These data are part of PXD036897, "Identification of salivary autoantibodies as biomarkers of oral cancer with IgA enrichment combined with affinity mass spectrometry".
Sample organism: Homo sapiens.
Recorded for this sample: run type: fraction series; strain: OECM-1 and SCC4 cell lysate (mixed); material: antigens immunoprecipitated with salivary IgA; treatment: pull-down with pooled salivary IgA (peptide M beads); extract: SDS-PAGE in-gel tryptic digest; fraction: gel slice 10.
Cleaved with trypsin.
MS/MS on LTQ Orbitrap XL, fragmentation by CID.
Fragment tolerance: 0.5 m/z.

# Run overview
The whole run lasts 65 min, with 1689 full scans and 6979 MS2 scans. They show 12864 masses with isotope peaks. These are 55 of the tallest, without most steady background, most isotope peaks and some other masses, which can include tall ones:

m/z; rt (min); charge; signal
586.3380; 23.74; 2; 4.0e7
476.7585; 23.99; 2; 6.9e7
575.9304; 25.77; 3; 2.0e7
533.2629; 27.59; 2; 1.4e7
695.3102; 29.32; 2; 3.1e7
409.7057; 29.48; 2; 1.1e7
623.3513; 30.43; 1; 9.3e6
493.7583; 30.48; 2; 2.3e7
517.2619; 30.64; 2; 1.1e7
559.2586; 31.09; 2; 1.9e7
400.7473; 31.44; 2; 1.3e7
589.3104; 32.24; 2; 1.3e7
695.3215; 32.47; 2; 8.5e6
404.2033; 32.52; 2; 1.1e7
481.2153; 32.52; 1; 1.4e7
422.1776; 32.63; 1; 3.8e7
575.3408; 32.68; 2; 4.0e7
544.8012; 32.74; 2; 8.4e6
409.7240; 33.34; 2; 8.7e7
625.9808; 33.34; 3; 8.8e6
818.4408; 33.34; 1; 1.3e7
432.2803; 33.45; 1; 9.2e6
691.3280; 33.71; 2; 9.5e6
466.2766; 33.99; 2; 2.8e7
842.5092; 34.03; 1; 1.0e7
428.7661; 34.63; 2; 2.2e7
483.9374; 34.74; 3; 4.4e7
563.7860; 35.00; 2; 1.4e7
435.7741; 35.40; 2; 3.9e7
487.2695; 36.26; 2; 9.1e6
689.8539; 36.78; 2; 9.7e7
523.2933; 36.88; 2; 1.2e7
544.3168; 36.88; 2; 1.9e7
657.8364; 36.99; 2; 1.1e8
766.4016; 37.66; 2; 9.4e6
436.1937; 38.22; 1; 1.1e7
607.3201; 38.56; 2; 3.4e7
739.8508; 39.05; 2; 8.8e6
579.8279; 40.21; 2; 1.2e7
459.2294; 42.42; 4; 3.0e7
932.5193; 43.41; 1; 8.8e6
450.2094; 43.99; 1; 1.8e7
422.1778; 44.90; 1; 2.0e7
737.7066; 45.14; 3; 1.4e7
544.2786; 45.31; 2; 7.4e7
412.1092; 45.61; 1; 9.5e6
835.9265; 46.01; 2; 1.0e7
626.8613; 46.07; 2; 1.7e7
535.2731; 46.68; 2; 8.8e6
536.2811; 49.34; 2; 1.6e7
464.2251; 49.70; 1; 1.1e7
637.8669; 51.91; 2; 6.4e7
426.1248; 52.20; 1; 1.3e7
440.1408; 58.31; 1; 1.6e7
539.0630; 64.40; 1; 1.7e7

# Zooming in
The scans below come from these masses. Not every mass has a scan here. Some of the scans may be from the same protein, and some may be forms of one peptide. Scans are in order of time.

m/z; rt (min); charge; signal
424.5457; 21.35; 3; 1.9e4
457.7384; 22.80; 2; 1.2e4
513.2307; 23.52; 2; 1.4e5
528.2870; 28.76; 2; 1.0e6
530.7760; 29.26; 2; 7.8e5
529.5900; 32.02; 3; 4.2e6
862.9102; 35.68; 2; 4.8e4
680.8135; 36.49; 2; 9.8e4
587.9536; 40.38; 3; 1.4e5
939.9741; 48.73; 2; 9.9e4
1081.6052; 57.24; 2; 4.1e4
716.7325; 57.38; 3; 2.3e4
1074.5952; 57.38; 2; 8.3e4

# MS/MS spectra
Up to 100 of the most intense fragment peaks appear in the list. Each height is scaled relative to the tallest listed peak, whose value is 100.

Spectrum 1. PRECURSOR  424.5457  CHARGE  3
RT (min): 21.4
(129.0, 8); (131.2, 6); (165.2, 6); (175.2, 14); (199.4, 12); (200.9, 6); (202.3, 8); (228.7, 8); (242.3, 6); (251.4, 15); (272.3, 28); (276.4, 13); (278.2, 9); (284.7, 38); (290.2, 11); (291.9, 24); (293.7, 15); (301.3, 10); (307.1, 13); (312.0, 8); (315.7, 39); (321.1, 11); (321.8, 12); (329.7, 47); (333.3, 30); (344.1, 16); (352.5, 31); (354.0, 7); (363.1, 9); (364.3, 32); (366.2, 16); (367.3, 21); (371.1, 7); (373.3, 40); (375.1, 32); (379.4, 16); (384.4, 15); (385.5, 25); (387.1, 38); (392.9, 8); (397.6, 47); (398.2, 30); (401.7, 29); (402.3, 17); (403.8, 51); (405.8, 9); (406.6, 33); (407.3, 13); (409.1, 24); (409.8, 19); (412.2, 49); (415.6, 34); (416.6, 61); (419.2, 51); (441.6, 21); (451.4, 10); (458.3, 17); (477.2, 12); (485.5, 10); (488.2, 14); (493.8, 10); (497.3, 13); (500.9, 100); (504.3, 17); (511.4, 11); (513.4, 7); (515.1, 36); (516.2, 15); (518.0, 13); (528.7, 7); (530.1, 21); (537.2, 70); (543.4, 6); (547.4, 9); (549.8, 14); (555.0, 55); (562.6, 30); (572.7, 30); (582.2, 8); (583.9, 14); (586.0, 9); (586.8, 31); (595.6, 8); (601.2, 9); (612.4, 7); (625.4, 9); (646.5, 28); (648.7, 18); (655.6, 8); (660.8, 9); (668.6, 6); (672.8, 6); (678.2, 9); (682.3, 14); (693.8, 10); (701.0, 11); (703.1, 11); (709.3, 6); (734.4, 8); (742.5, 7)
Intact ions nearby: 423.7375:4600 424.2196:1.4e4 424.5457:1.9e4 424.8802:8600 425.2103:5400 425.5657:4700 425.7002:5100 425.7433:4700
Fragment annotation: 333.3: y3, 415.6: y9^2, 451.4: y10^2, 515.1: y11^2, 371.1: b3, 307.1: b6^2
Call: ELQANGSAPAADK (0.70) / ENGTLGLGEEPR (0.10) / other (0.20)
The evidence is split between these peptides.

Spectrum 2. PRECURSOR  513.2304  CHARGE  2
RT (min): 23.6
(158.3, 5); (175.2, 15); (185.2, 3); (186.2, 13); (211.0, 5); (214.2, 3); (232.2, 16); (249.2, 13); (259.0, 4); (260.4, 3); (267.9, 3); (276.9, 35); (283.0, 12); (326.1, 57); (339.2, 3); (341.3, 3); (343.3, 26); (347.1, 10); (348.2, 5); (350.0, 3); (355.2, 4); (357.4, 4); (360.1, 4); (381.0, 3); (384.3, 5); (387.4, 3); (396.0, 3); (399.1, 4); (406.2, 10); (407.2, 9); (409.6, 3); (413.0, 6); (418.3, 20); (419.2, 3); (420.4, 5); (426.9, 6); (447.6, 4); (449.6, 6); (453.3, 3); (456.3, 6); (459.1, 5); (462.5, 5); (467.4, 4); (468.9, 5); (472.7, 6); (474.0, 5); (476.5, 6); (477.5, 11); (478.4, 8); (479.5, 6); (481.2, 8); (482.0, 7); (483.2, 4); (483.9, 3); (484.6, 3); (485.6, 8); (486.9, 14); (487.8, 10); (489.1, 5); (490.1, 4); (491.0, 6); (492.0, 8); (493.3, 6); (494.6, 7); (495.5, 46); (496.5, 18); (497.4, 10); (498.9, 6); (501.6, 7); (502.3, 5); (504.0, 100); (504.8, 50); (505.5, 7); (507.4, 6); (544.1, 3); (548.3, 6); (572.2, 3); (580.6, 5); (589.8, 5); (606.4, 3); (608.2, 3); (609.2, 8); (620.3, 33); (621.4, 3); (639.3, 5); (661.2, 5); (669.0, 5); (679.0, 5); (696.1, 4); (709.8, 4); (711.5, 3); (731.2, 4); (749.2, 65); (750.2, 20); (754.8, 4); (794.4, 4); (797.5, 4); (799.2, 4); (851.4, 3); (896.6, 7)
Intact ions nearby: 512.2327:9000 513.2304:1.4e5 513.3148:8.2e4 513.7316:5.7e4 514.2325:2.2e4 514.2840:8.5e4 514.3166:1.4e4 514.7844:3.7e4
Fragment annotation: 175.2: y1, 232.2: y2, 347.1: y3, 418.3: y4, 620.3: y6, 749.2: y7, 276.9: b2, 406.2: b3, 608.2: b5, 794.4: b7, 851.4: b8, 259.0: b2-H2O, 249.2: a2, 504.0: prec-H2O^2, 419.2: y4 13C, 621.4: y6 13C, 750.2: y7 13C
Call: FEETTADGR (0.99)

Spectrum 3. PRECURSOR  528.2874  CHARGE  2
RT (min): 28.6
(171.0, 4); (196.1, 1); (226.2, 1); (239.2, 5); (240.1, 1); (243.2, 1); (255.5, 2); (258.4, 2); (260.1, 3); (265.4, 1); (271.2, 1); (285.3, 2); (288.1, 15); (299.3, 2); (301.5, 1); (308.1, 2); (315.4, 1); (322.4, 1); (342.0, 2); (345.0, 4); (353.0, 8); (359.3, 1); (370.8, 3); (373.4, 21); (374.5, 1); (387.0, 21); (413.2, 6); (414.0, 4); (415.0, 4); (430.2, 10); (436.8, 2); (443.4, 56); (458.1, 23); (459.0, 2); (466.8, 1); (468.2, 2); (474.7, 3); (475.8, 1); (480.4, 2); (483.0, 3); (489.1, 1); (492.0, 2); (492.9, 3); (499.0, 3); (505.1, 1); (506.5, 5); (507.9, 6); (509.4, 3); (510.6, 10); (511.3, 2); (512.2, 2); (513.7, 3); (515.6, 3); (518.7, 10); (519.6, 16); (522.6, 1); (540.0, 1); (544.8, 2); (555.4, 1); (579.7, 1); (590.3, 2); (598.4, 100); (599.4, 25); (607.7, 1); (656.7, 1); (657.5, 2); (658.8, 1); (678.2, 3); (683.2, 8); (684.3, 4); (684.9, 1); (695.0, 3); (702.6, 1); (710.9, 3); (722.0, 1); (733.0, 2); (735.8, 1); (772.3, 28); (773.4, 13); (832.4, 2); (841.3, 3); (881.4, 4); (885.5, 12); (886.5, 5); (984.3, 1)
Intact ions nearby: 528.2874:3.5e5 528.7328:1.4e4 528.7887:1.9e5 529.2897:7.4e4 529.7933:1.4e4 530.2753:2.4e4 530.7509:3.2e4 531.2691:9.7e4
Fragment annotation: 373.4: y3, 598.4: y5, 772.3: y6, 387.0: y6^2, 885.5: y7, 443.4: y7^2, 492.9: y8^2, 171.0: b2, 458.1: b4, 683.2: b6, 881.4: b8, 430.2: a4, 519.6: prec-H2O^2, 374.5: y3 13C, 459.0: b4 13C, 599.4: y5 13C, 684.3: b6 13C, 773.4: y6 13C, 886.5: y7 13C
Call: AVLC(+71.04)PQPTR (0.90)

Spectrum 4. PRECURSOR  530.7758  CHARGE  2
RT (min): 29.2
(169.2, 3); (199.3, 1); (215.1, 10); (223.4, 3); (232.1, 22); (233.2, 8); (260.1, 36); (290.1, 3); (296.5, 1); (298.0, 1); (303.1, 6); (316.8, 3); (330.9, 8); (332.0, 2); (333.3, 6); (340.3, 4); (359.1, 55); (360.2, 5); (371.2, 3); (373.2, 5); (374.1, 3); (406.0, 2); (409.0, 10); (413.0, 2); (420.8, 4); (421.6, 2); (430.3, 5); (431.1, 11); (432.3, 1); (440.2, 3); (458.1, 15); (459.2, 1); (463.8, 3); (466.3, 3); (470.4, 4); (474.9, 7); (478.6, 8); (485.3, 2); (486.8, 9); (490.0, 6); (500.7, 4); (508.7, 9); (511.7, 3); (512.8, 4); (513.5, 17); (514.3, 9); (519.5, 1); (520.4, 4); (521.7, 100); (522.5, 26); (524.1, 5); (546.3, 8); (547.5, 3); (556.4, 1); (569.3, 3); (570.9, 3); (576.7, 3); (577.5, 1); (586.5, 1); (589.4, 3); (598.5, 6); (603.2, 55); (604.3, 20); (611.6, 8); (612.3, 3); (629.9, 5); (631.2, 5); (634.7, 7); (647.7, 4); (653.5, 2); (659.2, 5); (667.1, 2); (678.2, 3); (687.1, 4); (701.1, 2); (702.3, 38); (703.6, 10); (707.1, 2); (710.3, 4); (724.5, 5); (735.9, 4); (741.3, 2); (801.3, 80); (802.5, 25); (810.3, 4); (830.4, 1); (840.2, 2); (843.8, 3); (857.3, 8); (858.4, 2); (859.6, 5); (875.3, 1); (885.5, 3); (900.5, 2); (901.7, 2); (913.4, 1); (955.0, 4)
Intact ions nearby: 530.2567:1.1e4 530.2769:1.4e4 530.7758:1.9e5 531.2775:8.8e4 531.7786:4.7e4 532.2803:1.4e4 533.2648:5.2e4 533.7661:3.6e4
Fragment annotation: 303.1: y3, 431.1: y5, 546.3: y6, 603.2: y7, 702.3: y8, 801.3: y9, 260.1: b2, 359.1: b3, 458.1: b4, 857.3: b9, 440.2: b4-H2O, 612.3: b6-H2O, 232.1: a2, 330.9: a3, 521.7: prec-H2O^2, 360.2: b3 13C, 432.3: y5 13C, 459.2: b4 13C, 604.3: y7 13C, 858.4: b9 13C
Call: C(+57.02)VVVGDGAVGK (0.99)

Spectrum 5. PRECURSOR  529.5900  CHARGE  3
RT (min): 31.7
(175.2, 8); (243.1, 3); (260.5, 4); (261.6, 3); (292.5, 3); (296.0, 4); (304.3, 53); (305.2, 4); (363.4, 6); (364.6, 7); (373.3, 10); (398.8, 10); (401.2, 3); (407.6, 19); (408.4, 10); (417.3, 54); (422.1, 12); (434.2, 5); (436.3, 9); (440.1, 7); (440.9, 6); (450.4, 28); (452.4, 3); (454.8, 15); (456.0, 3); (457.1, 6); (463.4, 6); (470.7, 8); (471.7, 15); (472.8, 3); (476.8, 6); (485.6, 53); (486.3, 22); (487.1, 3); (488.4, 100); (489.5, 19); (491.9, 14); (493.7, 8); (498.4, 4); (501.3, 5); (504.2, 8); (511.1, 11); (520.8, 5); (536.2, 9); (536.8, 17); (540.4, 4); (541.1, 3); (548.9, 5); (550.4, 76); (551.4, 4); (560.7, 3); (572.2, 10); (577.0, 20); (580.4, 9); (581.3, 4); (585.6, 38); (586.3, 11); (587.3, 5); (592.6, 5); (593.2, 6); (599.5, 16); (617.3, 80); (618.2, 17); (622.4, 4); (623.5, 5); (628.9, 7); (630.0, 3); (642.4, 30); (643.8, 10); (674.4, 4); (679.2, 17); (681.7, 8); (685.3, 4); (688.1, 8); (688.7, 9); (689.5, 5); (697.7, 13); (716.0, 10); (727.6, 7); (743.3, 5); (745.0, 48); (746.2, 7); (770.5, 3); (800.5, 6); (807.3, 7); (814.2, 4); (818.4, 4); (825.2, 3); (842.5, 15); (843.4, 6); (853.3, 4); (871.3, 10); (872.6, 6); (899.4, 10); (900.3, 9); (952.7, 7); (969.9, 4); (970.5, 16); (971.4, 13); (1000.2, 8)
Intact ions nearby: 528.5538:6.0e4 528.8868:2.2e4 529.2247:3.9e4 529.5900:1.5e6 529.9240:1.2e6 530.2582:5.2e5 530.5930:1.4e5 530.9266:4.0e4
Fragment annotation: 175.2: y1, 617.3: y6, 871.3: b7, 436.3: b7^2, 970.5: b8, 485.6: b8^2, 618.2: y6 13C, 971.4: b8 13C
Call: TC(+47.98)SFQKQVAGNSIR (0.60) / other (0.40)

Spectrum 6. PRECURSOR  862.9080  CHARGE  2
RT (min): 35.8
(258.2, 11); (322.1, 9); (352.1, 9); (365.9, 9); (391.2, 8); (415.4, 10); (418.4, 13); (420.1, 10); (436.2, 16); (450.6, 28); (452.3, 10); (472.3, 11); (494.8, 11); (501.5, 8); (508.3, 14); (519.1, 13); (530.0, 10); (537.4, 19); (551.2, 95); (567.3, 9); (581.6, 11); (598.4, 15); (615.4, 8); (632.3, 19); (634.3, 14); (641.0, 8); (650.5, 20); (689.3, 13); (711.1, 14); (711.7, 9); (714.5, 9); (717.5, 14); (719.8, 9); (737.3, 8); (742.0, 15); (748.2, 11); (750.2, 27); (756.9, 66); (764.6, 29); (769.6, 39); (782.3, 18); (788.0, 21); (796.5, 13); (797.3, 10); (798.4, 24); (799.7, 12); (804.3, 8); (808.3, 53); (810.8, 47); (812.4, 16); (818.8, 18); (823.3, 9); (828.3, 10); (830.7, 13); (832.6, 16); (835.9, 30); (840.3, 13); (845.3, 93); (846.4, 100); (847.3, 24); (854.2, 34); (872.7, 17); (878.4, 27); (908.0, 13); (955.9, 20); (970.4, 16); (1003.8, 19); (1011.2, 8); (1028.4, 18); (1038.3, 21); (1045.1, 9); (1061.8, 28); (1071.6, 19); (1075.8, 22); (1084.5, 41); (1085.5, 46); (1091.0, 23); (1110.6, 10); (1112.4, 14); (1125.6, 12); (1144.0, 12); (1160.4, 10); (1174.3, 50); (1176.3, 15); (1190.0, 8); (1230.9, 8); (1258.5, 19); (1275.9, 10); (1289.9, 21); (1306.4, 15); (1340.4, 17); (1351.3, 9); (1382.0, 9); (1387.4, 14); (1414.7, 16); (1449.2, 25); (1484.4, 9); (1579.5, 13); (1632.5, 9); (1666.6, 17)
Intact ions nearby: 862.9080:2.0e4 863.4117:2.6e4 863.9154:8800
Fragment annotation: 551.2: y4, 650.5: y5, 764.6: y6, 878.4: y7, 756.9: y12^2, 1174.3: b10, 258.2: y2-H2O, 1258.5: b11-NH3, 854.2: prec-H2O^2
Call: LVVEC(+57.02)VM(+15.99)NNVTC(+71.04)TR (0.85) / other (0.15)

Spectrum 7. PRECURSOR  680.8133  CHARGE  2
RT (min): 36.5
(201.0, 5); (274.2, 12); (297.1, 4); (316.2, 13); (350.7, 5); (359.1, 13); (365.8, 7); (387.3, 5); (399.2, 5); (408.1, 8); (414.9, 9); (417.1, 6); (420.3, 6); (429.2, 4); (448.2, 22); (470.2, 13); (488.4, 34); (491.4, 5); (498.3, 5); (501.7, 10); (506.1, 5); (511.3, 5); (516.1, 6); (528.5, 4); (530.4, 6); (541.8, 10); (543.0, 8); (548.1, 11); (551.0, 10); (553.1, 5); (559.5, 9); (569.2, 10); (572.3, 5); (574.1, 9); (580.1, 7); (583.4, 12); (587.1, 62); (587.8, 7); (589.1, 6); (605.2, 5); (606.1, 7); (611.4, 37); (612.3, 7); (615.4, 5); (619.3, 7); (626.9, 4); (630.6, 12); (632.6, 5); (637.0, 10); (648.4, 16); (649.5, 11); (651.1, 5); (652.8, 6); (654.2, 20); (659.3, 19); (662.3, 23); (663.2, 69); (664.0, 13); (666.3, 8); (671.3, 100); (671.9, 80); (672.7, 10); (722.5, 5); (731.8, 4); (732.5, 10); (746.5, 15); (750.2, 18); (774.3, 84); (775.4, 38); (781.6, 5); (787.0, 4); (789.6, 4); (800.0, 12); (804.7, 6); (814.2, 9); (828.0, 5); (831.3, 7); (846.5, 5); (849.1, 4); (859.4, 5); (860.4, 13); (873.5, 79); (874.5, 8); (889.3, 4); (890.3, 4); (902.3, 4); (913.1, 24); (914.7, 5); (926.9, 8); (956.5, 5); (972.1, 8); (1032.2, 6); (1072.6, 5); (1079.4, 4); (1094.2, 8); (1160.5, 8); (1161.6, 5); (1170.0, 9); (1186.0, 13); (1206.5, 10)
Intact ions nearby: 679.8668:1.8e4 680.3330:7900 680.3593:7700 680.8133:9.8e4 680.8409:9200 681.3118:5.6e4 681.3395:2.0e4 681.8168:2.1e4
Fragment annotation: 274.2: y2, 448.2: y3, 611.4: y4, 774.3: y5, 873.5: y6, 1160.5: y9, 201.0: b2, 316.2: b3, 417.1: b4, 488.4: b5, 587.1: b6, 750.2: b7, 399.2: b4-H2O, 470.2: b5-H2O, 569.2: b6-H2O, 671.9: prec-H2O^2, 612.3: y4 13C, 775.4: y5 13C, 874.5: y6 13C, 1161.6: y9 13C
Call: AEDTAVYYC(+71.04)VR (0.90)

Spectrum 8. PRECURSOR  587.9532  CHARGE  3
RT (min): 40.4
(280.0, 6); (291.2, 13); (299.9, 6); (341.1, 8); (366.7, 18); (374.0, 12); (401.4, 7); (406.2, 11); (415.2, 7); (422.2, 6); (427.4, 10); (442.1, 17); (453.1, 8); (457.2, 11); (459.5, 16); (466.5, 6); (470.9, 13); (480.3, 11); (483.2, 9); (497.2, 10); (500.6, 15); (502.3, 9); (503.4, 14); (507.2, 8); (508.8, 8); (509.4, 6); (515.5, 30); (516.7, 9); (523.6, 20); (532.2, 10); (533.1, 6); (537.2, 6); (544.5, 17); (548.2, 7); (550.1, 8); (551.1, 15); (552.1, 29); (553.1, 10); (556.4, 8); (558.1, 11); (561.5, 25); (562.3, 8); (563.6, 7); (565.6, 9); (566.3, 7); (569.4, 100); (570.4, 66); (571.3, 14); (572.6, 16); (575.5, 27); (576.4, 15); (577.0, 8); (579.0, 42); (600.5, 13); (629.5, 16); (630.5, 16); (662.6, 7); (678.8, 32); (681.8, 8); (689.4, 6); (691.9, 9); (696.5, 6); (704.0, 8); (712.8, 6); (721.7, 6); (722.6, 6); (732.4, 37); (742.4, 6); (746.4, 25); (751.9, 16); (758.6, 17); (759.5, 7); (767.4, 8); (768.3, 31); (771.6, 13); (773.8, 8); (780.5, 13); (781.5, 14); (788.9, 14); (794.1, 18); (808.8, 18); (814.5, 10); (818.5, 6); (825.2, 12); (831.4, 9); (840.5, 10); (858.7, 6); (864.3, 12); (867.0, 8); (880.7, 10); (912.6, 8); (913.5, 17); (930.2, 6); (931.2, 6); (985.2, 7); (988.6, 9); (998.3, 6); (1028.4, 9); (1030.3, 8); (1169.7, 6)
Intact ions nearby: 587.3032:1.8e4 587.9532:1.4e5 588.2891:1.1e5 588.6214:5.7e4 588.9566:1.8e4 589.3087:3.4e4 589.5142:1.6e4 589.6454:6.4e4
Fragment annotation: no ion series assigned
Call: no confident match

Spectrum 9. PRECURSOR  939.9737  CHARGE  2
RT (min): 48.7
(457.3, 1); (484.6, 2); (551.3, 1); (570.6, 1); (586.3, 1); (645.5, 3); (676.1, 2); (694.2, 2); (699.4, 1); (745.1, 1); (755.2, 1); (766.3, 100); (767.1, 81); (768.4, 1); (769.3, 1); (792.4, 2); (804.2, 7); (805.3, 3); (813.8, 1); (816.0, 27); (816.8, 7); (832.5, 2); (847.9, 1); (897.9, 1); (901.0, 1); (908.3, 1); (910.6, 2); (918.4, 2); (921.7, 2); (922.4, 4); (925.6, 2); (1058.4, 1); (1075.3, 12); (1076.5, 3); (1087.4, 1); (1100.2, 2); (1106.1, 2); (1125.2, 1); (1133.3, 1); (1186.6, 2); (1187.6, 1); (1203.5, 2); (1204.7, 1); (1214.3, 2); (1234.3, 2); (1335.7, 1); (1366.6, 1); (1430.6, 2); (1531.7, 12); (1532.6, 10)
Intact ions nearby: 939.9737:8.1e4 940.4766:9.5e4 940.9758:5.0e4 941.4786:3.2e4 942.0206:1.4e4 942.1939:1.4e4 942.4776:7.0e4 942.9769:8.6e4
Fragment annotation: 645.5: y6, 1075.3: y10, 1203.5: y11, 1531.7: y14, 766.3: y14^2, 816.0: y15^2, 804.2: b7, 1186.6: y11-NH3, 1430.6: b13-H2O, 805.3: b7 13C, 1076.5: y10 13C, 1187.6: y11-NH3 13C, 1204.7: y11 13C, 1532.6: y14 13C
Call: TFVPGC(+71.04)QPGEFTLGNIK (0.70) / other (0.30)

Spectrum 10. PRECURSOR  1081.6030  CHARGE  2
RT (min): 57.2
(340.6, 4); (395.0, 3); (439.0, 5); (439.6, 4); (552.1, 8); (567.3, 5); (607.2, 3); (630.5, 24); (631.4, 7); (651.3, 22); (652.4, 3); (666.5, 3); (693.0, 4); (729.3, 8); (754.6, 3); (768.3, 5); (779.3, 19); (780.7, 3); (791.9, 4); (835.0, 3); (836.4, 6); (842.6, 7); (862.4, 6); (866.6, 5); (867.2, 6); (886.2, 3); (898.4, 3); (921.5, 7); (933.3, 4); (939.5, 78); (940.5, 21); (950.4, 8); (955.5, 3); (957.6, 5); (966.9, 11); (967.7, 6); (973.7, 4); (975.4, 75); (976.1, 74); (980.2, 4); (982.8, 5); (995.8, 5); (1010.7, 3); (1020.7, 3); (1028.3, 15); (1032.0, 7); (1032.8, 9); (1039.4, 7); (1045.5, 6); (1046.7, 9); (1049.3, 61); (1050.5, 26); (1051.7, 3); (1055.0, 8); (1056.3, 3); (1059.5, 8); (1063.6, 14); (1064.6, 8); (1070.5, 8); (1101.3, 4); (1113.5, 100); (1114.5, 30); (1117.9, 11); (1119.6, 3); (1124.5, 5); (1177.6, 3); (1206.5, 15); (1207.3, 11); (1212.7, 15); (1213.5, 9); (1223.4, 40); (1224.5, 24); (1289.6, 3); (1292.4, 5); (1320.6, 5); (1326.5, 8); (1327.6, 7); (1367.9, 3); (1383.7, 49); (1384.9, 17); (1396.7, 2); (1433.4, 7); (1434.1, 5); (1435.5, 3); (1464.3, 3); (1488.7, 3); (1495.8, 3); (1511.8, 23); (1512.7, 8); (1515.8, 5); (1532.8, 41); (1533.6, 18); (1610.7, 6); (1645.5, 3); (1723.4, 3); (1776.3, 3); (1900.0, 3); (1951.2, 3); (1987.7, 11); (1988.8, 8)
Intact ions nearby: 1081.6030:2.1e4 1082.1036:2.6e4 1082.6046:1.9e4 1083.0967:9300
Fragment annotation: 630.5: y5, 729.3: y6, 939.5: y8, 1113.5: y9, 1212.7: y10, 1326.5: y11, 1383.7: y12, 1511.8: y13, 1610.7: y14, 862.4: y15^2, 975.4: y17^2, 1032.0: y18^2, 439.0: b4, 552.1: b5, 651.3: b6, 779.3: b7, 836.4: b8, 950.4: b9, 1049.3: b10, 1223.4: b11, 1320.6: b12, 1532.8: b14, 1987.7: b18, 921.5: y8-H2O, 933.3: b9-NH3, 1206.5: b11-NH3, 1515.8: b14-NH3, 631.4: y5 13C, 652.4: b6 13C, 940.5: y8 13C, 1050.5: b10 13C, 1114.5: y9 13C, 1207.3: b11-NH3 13C, 1213.5: y10 13C, 1224.5: b11 13C, 1327.6: y11 13C, 1384.9: y12 13C, 1512.7: y13 13C, 1533.6: b14 13C, 1988.8: b18 13C
Call: VLPELVQGNVC(+71.04)PLVNEVLR (0.90)

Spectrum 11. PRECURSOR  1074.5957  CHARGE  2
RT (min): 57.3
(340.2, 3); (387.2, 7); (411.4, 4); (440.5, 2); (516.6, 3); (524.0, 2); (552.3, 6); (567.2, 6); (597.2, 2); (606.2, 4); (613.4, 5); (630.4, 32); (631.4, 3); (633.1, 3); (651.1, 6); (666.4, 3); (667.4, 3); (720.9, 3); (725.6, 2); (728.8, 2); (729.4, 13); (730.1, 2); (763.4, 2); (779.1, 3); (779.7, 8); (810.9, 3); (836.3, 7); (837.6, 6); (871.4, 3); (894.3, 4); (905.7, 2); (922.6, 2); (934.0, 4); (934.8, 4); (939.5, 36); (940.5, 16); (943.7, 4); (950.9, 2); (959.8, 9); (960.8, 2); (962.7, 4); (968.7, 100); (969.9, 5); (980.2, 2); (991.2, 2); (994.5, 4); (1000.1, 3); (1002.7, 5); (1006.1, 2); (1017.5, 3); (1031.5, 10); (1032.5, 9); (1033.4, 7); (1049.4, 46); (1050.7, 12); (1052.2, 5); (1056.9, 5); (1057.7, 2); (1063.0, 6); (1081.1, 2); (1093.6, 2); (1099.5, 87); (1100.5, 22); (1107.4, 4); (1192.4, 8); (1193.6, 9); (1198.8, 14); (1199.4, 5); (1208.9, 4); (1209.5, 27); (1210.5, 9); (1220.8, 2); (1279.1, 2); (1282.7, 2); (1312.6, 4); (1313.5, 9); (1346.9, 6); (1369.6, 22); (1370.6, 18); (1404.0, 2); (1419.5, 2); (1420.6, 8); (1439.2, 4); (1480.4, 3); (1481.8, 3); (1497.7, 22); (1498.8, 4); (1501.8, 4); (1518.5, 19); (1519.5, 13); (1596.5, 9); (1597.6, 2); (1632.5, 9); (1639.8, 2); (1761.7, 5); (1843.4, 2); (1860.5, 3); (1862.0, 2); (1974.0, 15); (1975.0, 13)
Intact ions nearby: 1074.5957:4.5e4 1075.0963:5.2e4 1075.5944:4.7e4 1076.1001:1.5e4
Relative to scan 10, this peptide measures about 14.01 Da lighter. Shared peaks include scan 10's b5, b6, b8, b10, y5, y6 and y8. Shifted by that mass: that scan's b11 to 1209.5, b14 to 1518.5, b18 to 1974.0, y9 to 1099.5, y10 to 1198.8.
Fragment annotation: 387.2: y3, 630.4: y5, 729.4: y6, 939.5: y8, 1099.5: y9, 1198.8: y10, 1312.6: y11, 1369.6: y12, 1497.7: y13, 1596.5: y14, 968.7: y17^2, 552.3: b5, 651.1: b6, 836.3: b8, 1049.4: b10, 1209.5: b11, 1419.5: b13, 1518.5: b14, 1632.5: b15, 1761.7: b16, 1974.0: b18, 1031.5: b10-H2O, 1192.4: b11-NH3, 1501.8: b14-NH3, 631.4: y5 13C, 940.5: y8 13C, 1100.5: y9 13C, 1210.5: b11 13C, 1370.6: y12 13C, 1498.8: y13 13C, 1519.5: b14 13C, 1597.6: y14 13C, 1975.0: b18 13C
Call: VLPELVQGNVC(+57.02)PLVNEVLR (0.99)

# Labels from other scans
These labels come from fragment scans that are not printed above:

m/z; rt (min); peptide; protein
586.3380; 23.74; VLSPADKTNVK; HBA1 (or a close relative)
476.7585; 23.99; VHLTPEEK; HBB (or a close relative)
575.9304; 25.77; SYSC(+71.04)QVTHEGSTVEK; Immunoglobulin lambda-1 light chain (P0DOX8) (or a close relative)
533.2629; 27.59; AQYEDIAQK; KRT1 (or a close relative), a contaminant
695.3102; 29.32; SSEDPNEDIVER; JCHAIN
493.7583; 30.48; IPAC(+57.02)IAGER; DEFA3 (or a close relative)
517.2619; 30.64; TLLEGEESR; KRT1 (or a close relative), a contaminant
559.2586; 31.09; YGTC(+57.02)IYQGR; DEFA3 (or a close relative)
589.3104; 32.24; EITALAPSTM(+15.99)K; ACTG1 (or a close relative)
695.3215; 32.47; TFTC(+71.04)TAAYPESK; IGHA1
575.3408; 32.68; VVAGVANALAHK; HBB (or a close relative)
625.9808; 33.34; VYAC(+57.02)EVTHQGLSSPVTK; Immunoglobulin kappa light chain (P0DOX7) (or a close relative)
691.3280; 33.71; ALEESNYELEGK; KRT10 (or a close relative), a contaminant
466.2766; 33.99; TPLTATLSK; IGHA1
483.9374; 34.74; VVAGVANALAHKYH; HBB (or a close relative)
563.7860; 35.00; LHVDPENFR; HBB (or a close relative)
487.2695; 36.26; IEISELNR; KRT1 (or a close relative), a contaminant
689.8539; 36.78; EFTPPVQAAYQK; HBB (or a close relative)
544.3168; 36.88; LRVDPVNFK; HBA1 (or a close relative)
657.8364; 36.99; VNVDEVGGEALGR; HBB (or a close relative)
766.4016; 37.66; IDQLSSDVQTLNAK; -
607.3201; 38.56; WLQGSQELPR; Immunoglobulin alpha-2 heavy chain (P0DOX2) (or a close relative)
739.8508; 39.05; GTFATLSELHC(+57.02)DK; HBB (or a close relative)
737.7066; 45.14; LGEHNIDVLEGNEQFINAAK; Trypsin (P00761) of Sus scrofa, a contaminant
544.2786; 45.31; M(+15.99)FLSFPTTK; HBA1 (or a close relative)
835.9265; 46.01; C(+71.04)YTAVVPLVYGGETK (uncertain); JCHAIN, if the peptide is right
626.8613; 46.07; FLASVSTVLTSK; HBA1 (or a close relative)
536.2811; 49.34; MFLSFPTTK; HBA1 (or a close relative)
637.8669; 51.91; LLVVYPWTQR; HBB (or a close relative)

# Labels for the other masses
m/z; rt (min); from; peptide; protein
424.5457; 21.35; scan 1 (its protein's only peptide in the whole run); ELQANGSAPAADK (uncertain); MARCKS, if the peptide is right (rests on one peptide)
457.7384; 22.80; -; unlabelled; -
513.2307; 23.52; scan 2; FEETTADGR; FABP5
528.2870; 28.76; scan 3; AVLC(+71.04)PQPTR; RAC2
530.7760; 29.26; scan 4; C(+57.02)VVVGDGAVGK; RAC2 (or a close relative)
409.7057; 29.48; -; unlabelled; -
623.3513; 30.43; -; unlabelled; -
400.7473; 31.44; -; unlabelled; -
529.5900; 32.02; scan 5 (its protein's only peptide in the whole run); TC(+47.98)SFQKQVAGNSIR (uncertain); TSPOAP1, if the peptide is right (rests on one peptide)
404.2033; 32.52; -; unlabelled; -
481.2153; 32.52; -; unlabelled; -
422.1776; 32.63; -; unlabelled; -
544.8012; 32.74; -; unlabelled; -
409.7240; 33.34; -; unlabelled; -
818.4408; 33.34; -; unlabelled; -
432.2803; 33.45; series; probably a PEG-type polymer or detergent, in a series with steps of C2H4O; -
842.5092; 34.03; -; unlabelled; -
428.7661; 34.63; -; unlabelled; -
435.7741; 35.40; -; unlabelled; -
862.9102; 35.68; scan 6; LVVEC(+57.02)VM(+15.99)NNVTC(+71.04)TR; FABP5
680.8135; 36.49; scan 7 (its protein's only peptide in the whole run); AEDTAVYYC(+71.04)VR; IGHV3-35 (rests on one peptide)
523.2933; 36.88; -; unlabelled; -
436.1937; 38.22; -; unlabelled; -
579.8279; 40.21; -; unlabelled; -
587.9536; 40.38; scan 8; unlabelled; -
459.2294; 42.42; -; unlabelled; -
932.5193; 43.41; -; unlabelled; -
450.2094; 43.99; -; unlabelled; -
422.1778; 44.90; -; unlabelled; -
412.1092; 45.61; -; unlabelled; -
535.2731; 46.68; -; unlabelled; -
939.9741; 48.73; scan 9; TFVPGC(+71.04)QPGEFTLGNIK (uncertain); LCN2, if the peptide is right
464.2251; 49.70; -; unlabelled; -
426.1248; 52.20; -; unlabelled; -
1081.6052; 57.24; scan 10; VLPELVQGNVC(+71.04)PLVNEVLR; BPIFA1
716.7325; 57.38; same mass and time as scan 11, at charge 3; VLPELVQGNVC(+57.02)PLVNEVLR; BPIFA1
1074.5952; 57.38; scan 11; VLPELVQGNVC(+57.02)PLVNEVLR; BPIFA1
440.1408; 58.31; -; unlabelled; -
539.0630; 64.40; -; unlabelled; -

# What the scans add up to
- Scans 2 and 6: 2 peptides of Fatty acid-binding protein 5 (FABP5, Q01469). These scans cover residues 73-81 and 116-129 of its 135 residues.
- Scans 3 and 4: 2 peptides of Ras-related C3 botulinum toxin substrate 2 (RAC2, P15153). These scans cover residues 6-16 and 175-183 of its 192 residues. 1 of the peptides could also come from a close relative.